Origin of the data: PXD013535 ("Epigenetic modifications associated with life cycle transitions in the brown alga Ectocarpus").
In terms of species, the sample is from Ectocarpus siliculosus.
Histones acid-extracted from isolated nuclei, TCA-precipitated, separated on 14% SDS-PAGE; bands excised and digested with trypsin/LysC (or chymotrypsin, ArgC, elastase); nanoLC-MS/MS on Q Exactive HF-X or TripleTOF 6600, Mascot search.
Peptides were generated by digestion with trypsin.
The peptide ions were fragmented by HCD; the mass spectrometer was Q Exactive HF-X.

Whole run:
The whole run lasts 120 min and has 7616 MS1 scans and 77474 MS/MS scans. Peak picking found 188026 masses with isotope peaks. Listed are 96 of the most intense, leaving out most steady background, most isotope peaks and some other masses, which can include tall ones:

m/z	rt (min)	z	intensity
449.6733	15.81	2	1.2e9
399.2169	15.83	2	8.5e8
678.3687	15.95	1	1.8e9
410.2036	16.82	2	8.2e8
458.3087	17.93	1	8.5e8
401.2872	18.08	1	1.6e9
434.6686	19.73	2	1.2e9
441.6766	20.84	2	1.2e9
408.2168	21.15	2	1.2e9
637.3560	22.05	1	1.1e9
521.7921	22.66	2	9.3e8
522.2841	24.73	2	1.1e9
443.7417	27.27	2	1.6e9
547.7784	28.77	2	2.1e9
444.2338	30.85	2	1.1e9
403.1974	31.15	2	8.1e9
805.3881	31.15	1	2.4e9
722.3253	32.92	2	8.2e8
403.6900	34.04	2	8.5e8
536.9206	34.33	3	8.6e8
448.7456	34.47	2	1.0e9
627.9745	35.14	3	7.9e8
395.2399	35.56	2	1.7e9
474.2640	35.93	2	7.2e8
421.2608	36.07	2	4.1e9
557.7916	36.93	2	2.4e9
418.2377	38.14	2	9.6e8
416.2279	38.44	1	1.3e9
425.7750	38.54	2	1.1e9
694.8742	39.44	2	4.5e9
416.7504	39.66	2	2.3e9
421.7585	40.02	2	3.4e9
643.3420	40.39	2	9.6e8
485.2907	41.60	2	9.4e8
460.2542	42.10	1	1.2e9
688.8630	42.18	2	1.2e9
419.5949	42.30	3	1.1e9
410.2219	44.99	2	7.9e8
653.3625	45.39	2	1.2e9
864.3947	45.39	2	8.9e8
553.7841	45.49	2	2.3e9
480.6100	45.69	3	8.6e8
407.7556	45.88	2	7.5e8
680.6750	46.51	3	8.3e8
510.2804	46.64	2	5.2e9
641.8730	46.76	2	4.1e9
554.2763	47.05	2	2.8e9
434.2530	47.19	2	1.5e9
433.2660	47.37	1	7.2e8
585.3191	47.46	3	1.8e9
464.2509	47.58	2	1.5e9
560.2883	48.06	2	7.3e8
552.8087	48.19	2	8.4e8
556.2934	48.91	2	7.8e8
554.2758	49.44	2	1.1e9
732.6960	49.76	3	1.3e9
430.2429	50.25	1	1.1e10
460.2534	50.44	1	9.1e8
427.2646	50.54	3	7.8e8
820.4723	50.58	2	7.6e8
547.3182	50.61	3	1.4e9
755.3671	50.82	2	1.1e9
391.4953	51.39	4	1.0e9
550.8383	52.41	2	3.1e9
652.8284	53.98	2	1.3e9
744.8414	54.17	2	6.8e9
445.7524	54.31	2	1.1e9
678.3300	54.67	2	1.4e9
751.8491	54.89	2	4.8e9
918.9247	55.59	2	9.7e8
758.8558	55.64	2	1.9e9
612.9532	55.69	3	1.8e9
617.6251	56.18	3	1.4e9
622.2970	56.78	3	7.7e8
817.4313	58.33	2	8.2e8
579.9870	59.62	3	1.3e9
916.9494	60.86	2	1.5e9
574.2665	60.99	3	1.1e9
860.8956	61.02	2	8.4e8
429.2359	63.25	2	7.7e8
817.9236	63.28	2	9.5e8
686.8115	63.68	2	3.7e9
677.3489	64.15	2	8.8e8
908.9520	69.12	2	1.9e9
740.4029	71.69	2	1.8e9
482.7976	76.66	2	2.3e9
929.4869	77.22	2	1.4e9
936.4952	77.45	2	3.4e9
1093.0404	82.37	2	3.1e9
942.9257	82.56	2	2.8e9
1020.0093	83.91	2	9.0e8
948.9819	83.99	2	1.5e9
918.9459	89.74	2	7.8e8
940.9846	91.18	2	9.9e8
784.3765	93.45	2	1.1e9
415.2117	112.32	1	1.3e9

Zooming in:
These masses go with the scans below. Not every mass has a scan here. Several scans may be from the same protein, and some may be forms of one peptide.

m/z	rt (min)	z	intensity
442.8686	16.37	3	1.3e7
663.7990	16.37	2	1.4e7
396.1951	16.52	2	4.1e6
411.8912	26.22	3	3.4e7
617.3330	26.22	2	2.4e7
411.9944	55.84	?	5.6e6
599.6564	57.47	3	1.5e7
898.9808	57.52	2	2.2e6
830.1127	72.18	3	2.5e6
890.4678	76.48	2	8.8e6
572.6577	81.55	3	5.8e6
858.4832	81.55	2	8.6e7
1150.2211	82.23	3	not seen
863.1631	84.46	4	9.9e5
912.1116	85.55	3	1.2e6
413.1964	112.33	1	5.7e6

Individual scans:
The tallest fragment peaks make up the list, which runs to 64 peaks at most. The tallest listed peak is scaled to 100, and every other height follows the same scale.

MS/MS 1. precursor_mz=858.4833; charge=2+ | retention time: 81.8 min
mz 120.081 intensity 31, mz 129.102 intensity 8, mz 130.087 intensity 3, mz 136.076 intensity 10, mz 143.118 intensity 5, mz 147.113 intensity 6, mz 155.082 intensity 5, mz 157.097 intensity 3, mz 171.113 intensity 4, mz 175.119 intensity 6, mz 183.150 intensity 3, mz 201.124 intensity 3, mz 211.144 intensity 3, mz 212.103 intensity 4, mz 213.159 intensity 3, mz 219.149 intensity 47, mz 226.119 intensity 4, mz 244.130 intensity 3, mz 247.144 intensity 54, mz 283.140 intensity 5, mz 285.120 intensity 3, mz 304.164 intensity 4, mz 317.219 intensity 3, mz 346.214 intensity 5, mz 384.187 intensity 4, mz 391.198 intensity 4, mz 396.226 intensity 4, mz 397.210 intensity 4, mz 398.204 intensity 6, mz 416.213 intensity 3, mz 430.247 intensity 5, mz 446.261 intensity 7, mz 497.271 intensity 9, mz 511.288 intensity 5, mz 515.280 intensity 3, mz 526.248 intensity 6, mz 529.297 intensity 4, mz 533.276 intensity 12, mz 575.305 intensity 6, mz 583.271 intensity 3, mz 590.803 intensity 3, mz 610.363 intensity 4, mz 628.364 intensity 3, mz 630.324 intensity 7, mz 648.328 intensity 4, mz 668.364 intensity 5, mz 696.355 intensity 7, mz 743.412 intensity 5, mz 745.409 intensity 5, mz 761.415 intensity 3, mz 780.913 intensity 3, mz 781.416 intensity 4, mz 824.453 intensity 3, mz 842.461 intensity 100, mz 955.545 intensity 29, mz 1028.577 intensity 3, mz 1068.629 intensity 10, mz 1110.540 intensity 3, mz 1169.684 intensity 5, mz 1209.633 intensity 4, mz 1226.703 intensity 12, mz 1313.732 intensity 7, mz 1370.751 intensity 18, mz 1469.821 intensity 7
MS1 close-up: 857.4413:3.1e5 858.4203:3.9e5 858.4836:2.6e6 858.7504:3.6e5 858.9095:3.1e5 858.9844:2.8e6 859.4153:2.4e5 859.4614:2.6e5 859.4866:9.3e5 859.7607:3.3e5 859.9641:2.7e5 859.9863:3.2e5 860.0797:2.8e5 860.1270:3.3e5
Peptide: FVVGSGTIIPGLEEGIK
Estimated probability: 0.99
Labelled peaks: 147.113 [y1], 317.219 [y3], 446.261 [y4], 575.305 [y5], 745.409 [y7], 842.461 [y8], 955.545 [y9], 1068.629 [y10], 1169.684 [y11], 1226.703 [y12], 1313.732 [y13], 1370.751 [y14], 1469.821 [y15], 247.144 [b2], 346.214 [b3], 761.415 [b8], 1028.577 [b11], 129.102 [y1-H2O], 130.087 [y1-NH3], 824.453 [y8-H2O], 630.324 [b7-H2O], 743.412 [b8-H2O], 219.149 [a2], 143.118 [int GL-CO], 155.082 [int PG], 157.097 [int VG], 171.113 [int GL], 183.150 [int IP-CO], 211.144 [int IP], 226.119 [int VGS-H2O], 244.130 [int VGS], 397.210 [int PGLE], 526.248 [int PGLEE], 583.271 [int PGLEEG], 120.081 [Imm-F]

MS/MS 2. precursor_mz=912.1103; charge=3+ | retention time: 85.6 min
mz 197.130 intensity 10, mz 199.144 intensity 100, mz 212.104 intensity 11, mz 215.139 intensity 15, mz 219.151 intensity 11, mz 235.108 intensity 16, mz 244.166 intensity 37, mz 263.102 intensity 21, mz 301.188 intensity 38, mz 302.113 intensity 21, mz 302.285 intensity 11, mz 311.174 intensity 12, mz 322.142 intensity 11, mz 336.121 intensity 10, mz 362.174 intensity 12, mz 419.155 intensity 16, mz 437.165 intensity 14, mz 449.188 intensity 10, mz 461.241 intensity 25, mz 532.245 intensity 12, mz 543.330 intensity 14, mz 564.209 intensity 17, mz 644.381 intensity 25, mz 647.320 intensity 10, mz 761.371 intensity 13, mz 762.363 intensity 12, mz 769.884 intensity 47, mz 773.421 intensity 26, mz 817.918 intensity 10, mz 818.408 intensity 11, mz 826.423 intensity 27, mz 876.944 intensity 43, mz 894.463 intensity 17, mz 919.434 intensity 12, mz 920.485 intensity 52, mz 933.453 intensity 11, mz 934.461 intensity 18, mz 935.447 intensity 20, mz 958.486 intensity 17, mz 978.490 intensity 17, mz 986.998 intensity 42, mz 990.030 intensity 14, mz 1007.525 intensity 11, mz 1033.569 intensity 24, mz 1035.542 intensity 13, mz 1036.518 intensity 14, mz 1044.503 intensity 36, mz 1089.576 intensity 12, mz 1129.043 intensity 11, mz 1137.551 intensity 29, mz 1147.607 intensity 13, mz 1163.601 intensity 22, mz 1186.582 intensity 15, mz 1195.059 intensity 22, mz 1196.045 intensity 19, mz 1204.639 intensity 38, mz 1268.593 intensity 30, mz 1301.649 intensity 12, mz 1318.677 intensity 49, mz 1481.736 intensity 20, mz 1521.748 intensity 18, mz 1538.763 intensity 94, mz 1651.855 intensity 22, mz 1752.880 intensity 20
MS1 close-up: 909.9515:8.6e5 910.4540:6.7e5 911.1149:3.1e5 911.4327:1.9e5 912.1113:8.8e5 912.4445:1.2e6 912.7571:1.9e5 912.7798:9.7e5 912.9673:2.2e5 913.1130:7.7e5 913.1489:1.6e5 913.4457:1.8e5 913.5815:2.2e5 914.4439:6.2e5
Peptide: VVFDWDGYTIGYNGNLFETNKGPK
Estimated probability: 0.99
Labelled peaks: 244.166 [y2], 301.188 [y3], 543.330 [y5], 644.381 [y6], 773.421 [y7], 920.485 [y8], 1033.569 [y9], 1147.607 [y10], 1204.639 [y11], 1318.677 [y12], 1481.736 [y13], 1538.763 [y14], 769.884 [y14++], 1651.855 [y15], 826.423 [y15++], 1752.880 [y16], 876.944 [y16++], 958.486 [y17++], 986.998 [y18++], 1044.503 [y19++], 1137.551 [y20++], 1195.059 [y21++], 1268.593 [y22++], 199.144 [b2], 461.241 [b4], 647.320 [b5], 1301.649 [y12-NH3], 1521.748 [y14-NH3], 761.371 [y14-NH3++], 817.918 [y15-NH3++], 978.490 [y18-NH3++], 1129.043 [y20-NH3++], 197.130 [int TI-H2O], 215.139 [int TI], 235.108 [int FD-CO], 263.102 [int FD], 302.113 [int DW], 322.142 [int GYT], 336.121 [int DGY], 362.174 [int VFD], 437.165 [int DGYT], 564.209 [int FDWD]

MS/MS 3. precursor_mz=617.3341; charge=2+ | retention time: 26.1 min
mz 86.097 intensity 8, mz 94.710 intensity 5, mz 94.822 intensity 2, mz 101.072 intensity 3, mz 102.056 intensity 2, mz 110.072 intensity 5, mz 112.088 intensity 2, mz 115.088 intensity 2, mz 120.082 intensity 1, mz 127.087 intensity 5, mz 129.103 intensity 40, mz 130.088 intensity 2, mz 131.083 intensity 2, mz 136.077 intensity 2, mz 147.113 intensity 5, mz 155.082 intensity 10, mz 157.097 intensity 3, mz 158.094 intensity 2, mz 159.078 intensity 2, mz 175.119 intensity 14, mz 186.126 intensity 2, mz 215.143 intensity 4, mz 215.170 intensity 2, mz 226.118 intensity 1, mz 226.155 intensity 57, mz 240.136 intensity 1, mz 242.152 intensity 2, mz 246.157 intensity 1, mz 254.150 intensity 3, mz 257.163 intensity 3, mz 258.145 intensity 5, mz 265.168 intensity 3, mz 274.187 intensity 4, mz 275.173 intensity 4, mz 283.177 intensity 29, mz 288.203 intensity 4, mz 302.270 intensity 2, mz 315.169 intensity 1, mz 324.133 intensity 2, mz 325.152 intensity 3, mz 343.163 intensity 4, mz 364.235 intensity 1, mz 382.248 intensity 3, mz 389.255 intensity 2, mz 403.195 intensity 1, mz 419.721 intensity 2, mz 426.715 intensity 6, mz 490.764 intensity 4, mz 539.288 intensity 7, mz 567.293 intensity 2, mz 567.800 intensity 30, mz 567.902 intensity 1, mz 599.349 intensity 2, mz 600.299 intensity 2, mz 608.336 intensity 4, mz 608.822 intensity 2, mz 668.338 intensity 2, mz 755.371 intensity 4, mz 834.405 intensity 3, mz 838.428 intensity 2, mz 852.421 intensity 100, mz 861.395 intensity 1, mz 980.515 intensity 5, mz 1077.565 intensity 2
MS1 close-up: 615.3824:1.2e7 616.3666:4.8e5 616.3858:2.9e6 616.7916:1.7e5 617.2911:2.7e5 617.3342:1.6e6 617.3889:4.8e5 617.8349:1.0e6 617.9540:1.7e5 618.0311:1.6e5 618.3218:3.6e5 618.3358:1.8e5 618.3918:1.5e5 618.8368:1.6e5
Peptide: VGPKPSTFSGTR
Estimated probability: 0.99
Labelled peaks: 175.119 [y1], 567.293 [y5], 668.338 [y6], 755.371 [y7], 852.421 [y8], 426.715 [y8++], 980.515 [y9], 490.764 [y9++], 1077.565 [y10], 539.288 [y10++], 567.800 [y11++], 157.097 [b2], 254.150 [b3], 382.248 [b4], 158.094 [y1-NH3], 403.195 [y4-NH3], 834.405 [y8-H2O], 364.235 [b4-H2O], 129.103 [a2], 226.155 [a3], 608.336 [precursor-H2O++], 608.822 [precursor-NH3++], 127.087 [int GP-CO], 131.083 [int GT-CO], 155.082 [int GP], 159.078 [int GT], 283.177 [int GPK], 112.088 [Imm-R-NH3], 120.082 [Imm-F]

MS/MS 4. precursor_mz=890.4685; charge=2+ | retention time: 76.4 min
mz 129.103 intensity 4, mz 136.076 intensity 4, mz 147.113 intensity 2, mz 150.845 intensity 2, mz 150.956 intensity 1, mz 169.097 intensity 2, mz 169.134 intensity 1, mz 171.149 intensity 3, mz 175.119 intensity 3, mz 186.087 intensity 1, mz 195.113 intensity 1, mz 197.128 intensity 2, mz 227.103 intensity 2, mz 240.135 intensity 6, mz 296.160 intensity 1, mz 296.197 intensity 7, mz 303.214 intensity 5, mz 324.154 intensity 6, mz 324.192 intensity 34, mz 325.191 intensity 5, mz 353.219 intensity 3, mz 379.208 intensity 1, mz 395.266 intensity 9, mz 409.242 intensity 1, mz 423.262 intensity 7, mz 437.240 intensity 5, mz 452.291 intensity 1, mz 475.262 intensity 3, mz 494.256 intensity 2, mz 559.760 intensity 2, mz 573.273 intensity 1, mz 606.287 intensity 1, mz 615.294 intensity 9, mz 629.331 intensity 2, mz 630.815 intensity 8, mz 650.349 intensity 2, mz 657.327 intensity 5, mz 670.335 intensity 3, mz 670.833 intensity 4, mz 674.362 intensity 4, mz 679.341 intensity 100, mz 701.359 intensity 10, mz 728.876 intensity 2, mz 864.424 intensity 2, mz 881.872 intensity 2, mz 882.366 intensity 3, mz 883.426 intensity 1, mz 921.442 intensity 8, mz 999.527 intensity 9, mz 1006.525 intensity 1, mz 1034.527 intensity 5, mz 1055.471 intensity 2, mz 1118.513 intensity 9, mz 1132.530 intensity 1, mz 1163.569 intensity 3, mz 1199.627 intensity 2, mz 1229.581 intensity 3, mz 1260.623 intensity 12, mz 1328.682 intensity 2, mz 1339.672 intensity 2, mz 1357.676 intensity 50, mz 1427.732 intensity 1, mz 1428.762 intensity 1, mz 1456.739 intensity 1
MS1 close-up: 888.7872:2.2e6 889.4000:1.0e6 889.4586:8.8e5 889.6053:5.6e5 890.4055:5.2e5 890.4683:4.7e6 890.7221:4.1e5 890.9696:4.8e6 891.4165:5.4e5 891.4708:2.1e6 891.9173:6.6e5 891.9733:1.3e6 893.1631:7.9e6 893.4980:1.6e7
Peptide: (pyro)-QIVVPPELGYPEGDRK
Estimated probability: 0.99
Labelled peaks: 147.113 [y1], 303.214 [y2], 475.262 [y4], 701.359 [y6], 864.424 [y7], 921.442 [y8], 1034.527 [y9], 1163.569 [y10], 1260.623 [y11], 630.815 [y11++], 1357.676 [y12], 679.341 [y12++], 1456.739 [y13], 728.876 [y13++], 324.192 [b3], 423.262 [b4], 129.103 [y1-H2O], 1339.672 [y12-H2O], 670.335 [y12-H2O++], 670.833 [y12-NH3++], 197.128 [a2], 296.197 [a3], 395.266 [a4], 195.113 [int PP], 227.103 [int PE], 324.154 [int PPE], 437.240 [int PPEL], 657.327 [int PPELGY], 136.076 [Imm-Y]

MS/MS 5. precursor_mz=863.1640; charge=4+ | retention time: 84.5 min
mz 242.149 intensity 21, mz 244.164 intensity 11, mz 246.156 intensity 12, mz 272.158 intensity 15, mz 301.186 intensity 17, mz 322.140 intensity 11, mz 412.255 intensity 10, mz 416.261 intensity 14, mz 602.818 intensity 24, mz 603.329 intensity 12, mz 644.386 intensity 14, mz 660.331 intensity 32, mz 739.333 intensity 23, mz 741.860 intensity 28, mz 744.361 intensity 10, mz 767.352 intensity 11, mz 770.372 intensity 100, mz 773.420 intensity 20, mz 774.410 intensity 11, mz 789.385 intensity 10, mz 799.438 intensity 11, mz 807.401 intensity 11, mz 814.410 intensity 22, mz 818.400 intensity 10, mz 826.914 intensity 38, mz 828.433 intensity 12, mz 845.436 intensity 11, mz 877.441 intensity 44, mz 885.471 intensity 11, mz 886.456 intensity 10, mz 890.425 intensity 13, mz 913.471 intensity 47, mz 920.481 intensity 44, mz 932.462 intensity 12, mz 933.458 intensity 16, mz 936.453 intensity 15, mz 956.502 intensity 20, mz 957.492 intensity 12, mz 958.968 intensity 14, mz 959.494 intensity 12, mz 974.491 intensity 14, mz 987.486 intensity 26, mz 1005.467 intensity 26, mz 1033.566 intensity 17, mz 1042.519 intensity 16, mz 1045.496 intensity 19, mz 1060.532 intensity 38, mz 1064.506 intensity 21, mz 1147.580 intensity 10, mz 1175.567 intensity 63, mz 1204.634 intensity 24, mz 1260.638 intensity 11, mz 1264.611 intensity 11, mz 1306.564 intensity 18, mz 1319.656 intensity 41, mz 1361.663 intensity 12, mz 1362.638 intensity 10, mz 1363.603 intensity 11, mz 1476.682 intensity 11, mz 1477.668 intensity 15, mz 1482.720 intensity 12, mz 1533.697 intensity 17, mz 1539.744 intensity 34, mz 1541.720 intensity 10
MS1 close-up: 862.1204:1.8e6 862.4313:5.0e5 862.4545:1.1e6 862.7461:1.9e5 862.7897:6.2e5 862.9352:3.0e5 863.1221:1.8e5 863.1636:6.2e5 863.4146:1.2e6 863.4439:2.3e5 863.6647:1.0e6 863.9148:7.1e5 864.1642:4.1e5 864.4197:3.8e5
Relative to scan 2, the neutral mass is about 715.32 Da heavier. Shared peaks include scan 2's y2, y3, y7, y8, y9 and y11.
Peptide: AVTDGDRVVFDWDGYTIGYN(deam)GNLFETNKGPK
Estimated probability: 0.99
Labelled peaks: 244.164 [y2], 301.186 [y3], 773.420 [y7], 920.481 [y8], 1033.566 [y9], 1204.634 [y11], 602.818 [y11++], 1319.656 [y12], 660.331 [y12++], 1482.720 [y13], 741.860 [y13++], 1539.744 [y14], 770.372 [y14++], 826.914 [y15++], 877.441 [y16++], 958.968 [y17++], 987.486 [y18++], 272.158 [b3], 814.410 [b8], 913.471 [b9], 1060.532 [b10], 1175.567 [b11], 1361.663 [b12], 1476.682 [b13], 1533.697 [b14], 767.352 [b14++], 412.255 [y4-NH3], 818.400 [y15-NH3++], 1042.519 [b10-H2O], 1147.580 [a11], 322.140 [int GYT]

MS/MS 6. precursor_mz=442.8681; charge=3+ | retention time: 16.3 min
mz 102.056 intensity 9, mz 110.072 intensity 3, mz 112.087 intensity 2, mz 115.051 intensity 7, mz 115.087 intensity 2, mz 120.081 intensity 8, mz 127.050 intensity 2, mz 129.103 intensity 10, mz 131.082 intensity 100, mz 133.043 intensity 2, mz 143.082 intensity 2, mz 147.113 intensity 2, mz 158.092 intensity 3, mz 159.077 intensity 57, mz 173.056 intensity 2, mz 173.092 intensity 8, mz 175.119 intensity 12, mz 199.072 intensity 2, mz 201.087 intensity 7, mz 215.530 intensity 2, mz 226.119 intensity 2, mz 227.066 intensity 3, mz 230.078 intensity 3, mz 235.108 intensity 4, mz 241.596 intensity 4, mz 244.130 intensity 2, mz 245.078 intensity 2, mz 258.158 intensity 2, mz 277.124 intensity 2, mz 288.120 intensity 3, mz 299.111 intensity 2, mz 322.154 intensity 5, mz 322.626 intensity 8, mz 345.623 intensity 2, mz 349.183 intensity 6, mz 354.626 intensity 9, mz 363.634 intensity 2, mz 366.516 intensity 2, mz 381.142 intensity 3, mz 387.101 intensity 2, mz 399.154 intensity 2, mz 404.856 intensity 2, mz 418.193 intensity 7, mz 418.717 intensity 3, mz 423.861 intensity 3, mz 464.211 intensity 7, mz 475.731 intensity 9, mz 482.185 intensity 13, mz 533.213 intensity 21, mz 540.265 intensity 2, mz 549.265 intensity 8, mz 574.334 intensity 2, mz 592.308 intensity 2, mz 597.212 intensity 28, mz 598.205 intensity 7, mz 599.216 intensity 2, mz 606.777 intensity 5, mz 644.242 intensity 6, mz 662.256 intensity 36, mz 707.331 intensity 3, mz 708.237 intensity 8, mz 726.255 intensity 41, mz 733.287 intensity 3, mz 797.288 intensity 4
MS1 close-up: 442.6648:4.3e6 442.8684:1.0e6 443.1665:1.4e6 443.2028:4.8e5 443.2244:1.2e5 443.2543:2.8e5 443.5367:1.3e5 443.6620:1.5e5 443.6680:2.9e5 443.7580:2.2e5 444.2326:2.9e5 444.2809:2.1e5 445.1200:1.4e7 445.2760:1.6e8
Peptide: GGDFDKDKDSSR
Estimated probability: 0.90
Labelled peaks: 175.119 [y1], 349.183 [y3], 464.211 [y4], 592.308 [y5], 707.331 [y6], 475.731 [y8++], 549.265 [y9++], 606.777 [y10++], 404.856 [y10+++], 423.861 [y11+++], 115.051 [b2], 230.078 [b3], 158.092 [y1-NH3], 540.265 [y9-H2O++], 112.087 [Imm-R-NH3], 120.081 [Imm-F]

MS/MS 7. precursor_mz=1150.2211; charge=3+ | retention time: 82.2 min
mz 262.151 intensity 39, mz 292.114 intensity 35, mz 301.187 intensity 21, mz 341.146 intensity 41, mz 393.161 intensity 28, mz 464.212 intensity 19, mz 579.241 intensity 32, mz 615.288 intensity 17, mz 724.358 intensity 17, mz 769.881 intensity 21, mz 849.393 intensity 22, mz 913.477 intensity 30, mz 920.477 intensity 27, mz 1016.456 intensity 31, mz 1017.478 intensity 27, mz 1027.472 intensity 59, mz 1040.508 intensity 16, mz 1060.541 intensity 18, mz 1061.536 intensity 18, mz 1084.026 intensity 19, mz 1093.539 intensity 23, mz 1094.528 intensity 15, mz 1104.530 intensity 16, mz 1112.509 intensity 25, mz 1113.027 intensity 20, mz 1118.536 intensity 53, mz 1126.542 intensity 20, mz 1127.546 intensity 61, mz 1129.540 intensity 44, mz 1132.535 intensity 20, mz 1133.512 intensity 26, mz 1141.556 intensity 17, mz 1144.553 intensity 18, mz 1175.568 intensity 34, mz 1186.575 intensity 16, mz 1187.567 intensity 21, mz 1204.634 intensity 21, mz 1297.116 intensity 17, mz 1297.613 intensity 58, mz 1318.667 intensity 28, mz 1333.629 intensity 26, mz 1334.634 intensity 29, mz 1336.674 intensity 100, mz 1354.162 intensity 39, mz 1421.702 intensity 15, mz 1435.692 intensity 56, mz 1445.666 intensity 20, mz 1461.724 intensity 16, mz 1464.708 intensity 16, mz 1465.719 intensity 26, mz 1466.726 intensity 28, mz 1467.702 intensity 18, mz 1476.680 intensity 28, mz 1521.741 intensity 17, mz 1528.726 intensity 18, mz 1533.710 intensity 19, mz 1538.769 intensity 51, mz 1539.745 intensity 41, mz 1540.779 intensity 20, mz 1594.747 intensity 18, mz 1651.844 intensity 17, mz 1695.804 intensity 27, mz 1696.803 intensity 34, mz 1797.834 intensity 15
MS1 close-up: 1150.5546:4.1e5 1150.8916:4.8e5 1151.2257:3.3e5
Relative to scan 5, the neutral mass is about 0.99 Da lighter. Shared peaks include scan 5's b9, b10, b11, b13, b14, y3, y8 and y11. Moved by the same mass, divided by the ion's charge: scan 5's y12 to 1318.667, y14 to 1538.769, y14++ to 769.881.
Peptide: AVTDGDRVVFDWDGYTIGYNGNLFETNKGPK
Estimated probability: 0.90
Labelled peaks: 301.187 [y3], 920.477 [y8], 1204.634 [y11], 1318.667 [y12], 1538.769 [y14], 769.881 [y14++], 1651.844 [y15], 1126.542 [y30+++], 913.477 [b9], 1060.541 [b10], 1175.568 [b11], 1476.680 [b13], 1533.710 [b14], 1797.834 [b16], 1464.708 [y13-NH3], 1521.741 [y14-NH3], 1594.747 [b29-NH3++], 1144.553 [precursor-NH3+++], 1061.536 [b10 isotope], 1465.719 [y13-NH3 isotope], 1466.726 [y13-NH3 2nd isotope]

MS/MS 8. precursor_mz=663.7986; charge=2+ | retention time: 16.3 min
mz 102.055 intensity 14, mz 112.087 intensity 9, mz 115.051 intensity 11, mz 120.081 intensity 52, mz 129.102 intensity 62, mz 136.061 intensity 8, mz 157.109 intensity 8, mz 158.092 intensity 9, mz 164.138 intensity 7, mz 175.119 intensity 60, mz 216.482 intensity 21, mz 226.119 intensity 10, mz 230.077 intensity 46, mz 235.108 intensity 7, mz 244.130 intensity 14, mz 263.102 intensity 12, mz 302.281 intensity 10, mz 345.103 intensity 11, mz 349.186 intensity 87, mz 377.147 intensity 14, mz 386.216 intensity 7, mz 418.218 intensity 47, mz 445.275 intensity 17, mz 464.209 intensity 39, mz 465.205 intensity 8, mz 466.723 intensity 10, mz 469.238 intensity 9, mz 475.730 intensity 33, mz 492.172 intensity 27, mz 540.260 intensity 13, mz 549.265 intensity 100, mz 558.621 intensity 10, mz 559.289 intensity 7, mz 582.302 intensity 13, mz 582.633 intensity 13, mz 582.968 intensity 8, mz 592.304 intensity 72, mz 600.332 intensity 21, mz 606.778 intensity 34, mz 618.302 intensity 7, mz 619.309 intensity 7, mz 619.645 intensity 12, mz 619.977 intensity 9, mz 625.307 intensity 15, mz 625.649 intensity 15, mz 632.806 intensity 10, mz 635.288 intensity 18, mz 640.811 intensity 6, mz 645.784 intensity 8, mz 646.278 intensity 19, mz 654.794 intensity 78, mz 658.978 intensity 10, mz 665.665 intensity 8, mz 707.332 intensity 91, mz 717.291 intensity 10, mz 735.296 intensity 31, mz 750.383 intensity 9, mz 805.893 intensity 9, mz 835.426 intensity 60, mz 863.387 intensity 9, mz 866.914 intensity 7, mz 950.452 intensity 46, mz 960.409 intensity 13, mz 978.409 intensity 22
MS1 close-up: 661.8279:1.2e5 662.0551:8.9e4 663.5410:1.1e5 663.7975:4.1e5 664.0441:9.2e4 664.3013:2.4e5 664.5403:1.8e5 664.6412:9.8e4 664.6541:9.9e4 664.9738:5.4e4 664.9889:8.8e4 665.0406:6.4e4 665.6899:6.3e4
Same neutral mass as scan 6, at another charge and at about the same time. The peaks in common include that scan's y1, y3, y4, y5, y6, y8++, y9++ and y10++.
Peptide: GGDFDKDKDSSR
Estimated probability: 0.99
Labelled peaks: 175.119 [y1], 349.186 [y3], 464.209 [y4], 592.304 [y5], 707.332 [y6], 835.426 [y7], 418.218 [y7++], 950.452 [y8], 475.730 [y8++], 549.265 [y9++], 606.778 [y10++], 635.288 [y11++], 115.051 [b2], 230.077 [b3], 377.147 [b4], 492.172 [b5], 735.296 [b7], 863.387 [b8], 978.409 [b9], 157.109 [y1-H2O], 158.092 [y1-NH3], 466.723 [y8-H2O++], 540.260 [y9-H2O++], 960.409 [b9-H2O], 654.794 [precursor-H2O++], 235.108 [int DF-CO], 244.130 [int DK], 263.102 [int DF], 112.087 [Imm-R-NH3], 120.081 [Imm-F]

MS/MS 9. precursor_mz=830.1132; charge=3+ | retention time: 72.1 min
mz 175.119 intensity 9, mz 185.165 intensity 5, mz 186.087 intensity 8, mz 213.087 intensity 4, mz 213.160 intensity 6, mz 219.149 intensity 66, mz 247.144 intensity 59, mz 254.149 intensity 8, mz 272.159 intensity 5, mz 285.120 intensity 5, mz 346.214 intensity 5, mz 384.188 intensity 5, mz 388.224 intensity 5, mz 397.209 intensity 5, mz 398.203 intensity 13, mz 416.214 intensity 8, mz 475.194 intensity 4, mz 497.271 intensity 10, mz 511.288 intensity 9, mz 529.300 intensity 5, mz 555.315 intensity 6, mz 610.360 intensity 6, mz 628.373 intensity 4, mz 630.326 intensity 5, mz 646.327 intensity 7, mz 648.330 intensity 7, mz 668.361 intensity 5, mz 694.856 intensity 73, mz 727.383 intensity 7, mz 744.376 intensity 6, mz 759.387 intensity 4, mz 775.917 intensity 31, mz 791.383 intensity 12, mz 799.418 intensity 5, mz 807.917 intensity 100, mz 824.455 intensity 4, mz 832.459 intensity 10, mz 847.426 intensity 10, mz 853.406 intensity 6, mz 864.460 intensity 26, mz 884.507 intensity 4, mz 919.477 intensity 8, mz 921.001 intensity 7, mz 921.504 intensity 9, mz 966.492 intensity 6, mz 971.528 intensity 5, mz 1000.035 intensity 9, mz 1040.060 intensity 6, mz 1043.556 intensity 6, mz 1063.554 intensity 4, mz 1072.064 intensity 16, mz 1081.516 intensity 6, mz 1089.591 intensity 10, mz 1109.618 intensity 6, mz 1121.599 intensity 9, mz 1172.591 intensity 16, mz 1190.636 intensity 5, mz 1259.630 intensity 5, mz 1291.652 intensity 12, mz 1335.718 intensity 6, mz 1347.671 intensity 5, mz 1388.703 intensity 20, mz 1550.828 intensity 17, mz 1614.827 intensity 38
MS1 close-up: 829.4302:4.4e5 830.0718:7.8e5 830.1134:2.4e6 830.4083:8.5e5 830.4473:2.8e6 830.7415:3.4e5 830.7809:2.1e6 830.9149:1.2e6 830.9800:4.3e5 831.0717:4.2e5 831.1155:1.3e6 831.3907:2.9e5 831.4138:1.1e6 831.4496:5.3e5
Compared with scan 1, the neutral mass is about 772.37 Da heavier. Shared peaks include scan 1's b2 and b3. Moved by the same mass: that scan's y1 to 919.477 (y9 here), y3 to 1089.591 (y11 here), y5 to 1347.671 (y13 here), y8 to 1614.827 (y16 here).
Peptide: FVVGSGTIIPGLEEGIKGM(ox)QAGGVR
Estimated probability: 0.99
Labelled peaks: 175.119 [y1], 791.383 [y8], 919.477 [y9], 1089.591 [y11], 1347.671 [y13], 759.387 [y15++], 1614.827 [y16], 807.917 [y16++], 864.460 [y17++], 921.001 [y18++], 971.528 [y19++], 1000.035 [y20++], 1043.556 [y21++], 1072.064 [y22++], 1121.599 [y23++], 247.144 [b2], 346.214 [b3], 648.330 [b7], 727.383 [y8-CH4SO], 1550.828 [y16-CH4SO], 775.917 [y16-CH4SO++], 832.459 [y17-CH4SO++], 1040.060 [y22-CH4SO++], 1063.554 [y22-NH3++], 630.326 [b7-H2O], 219.149 [a2], 254.149 [int GTI-H2O], 272.159 [int GTI], 397.209 [int PGLE], 921.504 [y18++ isotope]
Looks chimeric with: NASPPLDLSEYDALR (2+, m/z 830.91): 186.087 [b2], 853.406 [y7], 966.492 [y8], 1081.516 [y9], 1291.652 [y11], 1388.703 [y12]

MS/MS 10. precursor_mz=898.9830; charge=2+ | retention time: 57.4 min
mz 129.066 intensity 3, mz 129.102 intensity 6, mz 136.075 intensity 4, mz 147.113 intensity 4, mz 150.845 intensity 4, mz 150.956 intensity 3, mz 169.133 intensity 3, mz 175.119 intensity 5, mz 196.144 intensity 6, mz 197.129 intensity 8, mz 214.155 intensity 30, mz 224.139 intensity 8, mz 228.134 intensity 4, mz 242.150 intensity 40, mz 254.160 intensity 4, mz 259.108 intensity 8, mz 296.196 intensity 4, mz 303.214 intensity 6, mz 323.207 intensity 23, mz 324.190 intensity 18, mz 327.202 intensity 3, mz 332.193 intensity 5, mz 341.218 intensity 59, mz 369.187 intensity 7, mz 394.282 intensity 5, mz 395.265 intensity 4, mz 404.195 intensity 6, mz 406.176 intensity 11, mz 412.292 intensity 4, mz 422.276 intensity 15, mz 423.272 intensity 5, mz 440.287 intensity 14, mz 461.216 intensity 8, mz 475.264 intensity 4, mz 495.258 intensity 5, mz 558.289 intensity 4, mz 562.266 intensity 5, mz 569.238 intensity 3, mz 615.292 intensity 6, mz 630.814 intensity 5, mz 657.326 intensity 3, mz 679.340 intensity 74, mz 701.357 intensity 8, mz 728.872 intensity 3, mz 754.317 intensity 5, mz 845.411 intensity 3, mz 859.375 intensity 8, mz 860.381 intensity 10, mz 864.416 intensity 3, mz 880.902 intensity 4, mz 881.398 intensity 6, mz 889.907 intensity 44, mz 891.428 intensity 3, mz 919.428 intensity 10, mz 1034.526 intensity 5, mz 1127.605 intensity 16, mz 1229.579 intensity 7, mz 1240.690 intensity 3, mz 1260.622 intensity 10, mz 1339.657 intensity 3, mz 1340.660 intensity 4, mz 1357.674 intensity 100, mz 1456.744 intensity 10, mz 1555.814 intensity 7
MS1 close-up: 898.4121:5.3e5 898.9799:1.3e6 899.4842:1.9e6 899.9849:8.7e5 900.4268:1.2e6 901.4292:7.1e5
Compared with scan 4, the neutral mass is about 17.03 Da heavier. The peaks in common include that scan's y7, y9, y11, y11++, y12, y12++, y13 and y13++. Moved by the same mass: scan 4's b3 to 341.218, b4 to 440.287.
Peptide: QIVVPPELGYPEGDRK
Estimated probability: 0.99
Labelled peaks: 147.113 [y1], 303.214 [y2], 475.264 [y4], 701.357 [y6], 864.416 [y7], 1034.526 [y9], 1260.622 [y11], 630.814 [y11++], 1357.674 [y12], 679.340 [y12++], 1456.744 [y13], 728.872 [y13++], 1555.814 [y14], 242.150 [b2], 341.218 [b3], 440.287 [b4], 129.102 [y1-H2O], 1339.657 [y12-H2O], 224.139 [b2-H2O], 323.207 [b3-H2O], 324.190 [b3-NH3], 422.276 [b4-H2O], 214.155 [a2], 412.292 [a4], 169.133 [int VP-CO], 197.129 [int VP], 296.196 [int VVP], 657.326 [int PPELGY], 136.075 [Imm-Y], 1340.660 [y12-H2O isotope]

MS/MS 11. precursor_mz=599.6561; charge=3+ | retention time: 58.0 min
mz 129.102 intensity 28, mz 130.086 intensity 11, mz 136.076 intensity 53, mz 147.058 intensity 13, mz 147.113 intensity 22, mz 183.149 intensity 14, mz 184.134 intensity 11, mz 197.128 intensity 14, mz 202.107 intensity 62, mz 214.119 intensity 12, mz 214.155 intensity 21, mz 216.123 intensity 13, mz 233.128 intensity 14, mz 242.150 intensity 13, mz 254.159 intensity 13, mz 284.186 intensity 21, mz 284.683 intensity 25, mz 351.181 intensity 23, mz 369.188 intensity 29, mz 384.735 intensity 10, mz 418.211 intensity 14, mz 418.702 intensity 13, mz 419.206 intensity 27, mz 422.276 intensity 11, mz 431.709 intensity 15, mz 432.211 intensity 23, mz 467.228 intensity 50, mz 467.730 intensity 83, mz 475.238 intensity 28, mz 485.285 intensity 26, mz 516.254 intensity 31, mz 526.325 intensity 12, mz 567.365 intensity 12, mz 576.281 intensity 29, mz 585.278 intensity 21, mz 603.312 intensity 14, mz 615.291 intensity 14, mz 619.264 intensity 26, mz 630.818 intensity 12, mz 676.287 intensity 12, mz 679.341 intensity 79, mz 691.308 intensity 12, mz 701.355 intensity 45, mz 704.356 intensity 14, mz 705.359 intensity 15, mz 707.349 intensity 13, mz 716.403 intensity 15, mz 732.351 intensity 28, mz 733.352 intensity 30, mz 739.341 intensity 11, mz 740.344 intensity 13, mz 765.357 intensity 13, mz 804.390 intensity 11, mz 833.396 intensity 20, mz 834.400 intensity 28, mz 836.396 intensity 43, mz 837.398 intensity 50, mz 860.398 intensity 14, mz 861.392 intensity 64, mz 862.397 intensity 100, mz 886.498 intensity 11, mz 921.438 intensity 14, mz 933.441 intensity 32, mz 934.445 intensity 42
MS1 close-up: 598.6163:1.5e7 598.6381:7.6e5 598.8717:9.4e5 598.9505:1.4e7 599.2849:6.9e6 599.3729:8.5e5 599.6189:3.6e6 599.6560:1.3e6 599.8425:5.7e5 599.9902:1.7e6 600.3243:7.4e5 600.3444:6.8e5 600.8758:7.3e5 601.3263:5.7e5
Same neutral mass as scan 10, at another charge. Recurring here: scan 10's b2, y1, y6, y11++ and y12++.
Peptide: QIVVPPELGYPEGDRK
Estimated probability: 0.90
Labelled peaks: 147.113 [y1], 701.355 [y6], 351.181 [y6++], 921.438 [y8], 630.818 [y11++], 679.341 [y12++], 242.150 [b2], 129.102 [y1-H2O], 130.086 [y1-NH3], 422.276 [b4-H2O], 214.155 [a2], 136.076 [Imm-Y]

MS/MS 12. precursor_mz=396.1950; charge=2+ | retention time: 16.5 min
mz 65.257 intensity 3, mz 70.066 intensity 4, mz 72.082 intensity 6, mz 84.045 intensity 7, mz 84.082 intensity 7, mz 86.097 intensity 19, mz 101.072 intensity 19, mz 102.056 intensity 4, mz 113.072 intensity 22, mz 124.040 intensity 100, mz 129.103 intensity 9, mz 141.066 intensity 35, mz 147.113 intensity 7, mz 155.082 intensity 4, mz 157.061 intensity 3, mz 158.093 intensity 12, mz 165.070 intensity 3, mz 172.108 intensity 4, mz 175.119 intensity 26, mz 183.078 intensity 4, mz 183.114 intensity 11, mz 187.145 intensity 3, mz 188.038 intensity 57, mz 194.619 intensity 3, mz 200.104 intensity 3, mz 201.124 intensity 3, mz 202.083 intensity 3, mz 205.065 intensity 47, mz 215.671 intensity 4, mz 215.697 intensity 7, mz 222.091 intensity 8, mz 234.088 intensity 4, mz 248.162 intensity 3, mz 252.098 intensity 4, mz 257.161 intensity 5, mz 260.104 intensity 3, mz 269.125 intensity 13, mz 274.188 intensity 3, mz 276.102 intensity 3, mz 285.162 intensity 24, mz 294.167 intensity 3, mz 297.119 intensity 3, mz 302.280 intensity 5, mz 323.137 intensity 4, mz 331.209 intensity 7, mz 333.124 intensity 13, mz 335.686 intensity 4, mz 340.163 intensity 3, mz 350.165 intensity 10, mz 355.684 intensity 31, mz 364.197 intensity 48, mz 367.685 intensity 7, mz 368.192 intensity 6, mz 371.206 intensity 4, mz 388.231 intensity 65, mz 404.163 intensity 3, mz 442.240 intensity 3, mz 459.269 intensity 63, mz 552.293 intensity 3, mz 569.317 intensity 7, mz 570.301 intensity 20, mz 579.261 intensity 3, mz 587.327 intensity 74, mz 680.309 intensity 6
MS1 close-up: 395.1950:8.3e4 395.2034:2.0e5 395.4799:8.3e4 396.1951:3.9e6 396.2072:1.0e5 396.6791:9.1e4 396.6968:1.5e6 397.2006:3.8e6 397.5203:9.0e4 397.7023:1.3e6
Peptide: GM(ox)QAGGVR
Estimated probability: 0.99
Labelled peaks: 175.119 [y1], 274.188 [y2], 331.209 [y3], 388.231 [y4], 194.619 [y4++], 459.269 [y5], 587.327 [y6], 294.167 [y6++], 367.685 [y7++], 205.065 [b2], 333.124 [b3], 404.163 [b4], 158.093 [y1-NH3], 257.161 [y2-NH3], 371.206 [y4-NH3], 442.240 [y5-NH3], 570.301 [y6-NH3], 335.686 [y7-CH4SO++], 141.066 [b2-CH4SO], 269.125 [b3-CH4SO], 340.163 [b4-CH4SO], 364.197 [precursor-CH4SO++], 172.108 [int QA-CO], 200.104 [int QA], 276.102 [int M(ox)Q], 72.082 [Imm-V], 84.045 [Imm-Q-NH3], 101.072 [Imm-Q]

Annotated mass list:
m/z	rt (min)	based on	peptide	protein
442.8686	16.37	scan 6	GGDFDKDKDSSR	peptidylprolyl isomerase (D8LGT5)
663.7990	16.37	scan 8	GGDFDKDKDSSR	peptidylprolyl isomerase (D8LGT5)
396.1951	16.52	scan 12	GM(ox)QAGGVR	peptidylprolyl isomerase (D8LGT5)
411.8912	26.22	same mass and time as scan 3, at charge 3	VGPKPSTFSGTR	peptidylprolyl isomerase (D8LGT5)
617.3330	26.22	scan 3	VGPKPSTFSGTR	peptidylprolyl isomerase (D8LGT5)
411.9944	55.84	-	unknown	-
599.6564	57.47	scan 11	QIVVPPELGYPEGDRK	peptidylprolyl isomerase (D8LGT5)
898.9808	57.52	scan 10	QIVVPPELGYPEGDRK	peptidylprolyl isomerase (D8LGT5)
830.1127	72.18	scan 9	FVVGSGTIIPGLEEGIKGM(ox)QAGGVR	peptidylprolyl isomerase (D8LGT5)
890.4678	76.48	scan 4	(pyro)-QIVVPPELGYPEGDRK	peptidylprolyl isomerase (D8LGT5)
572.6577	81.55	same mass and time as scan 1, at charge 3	FVVGSGTIIPGLEEGIK	peptidylprolyl isomerase (D8LGT5)
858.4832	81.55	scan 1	FVVGSGTIIPGLEEGIK	peptidylprolyl isomerase (D8LGT5)
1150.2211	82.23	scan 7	AVTDGDRVVFDWDGYTIGYNGNLFETNKGPK	peptidylprolyl isomerase (D8LGT5)
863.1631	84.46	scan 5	AVTDGDRVVFDWDGYTIGYN(deam)GNLFETNKGPK	peptidylprolyl isomerase (D8LGT5)
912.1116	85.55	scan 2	VVFDWDGYTIGYNGNLFETNKGPK	peptidylprolyl isomerase (D8LGT5)
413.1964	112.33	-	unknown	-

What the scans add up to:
- Scans 1, 2, 3, 4, 5, 6, 7, 8, 9, 10, 11 and 12: 8 peptides of peptidylprolyl isomerase (Esi_0176_0065, D8LGT5). These scans cover residues 148-231 and 235-246 of its 283 residues.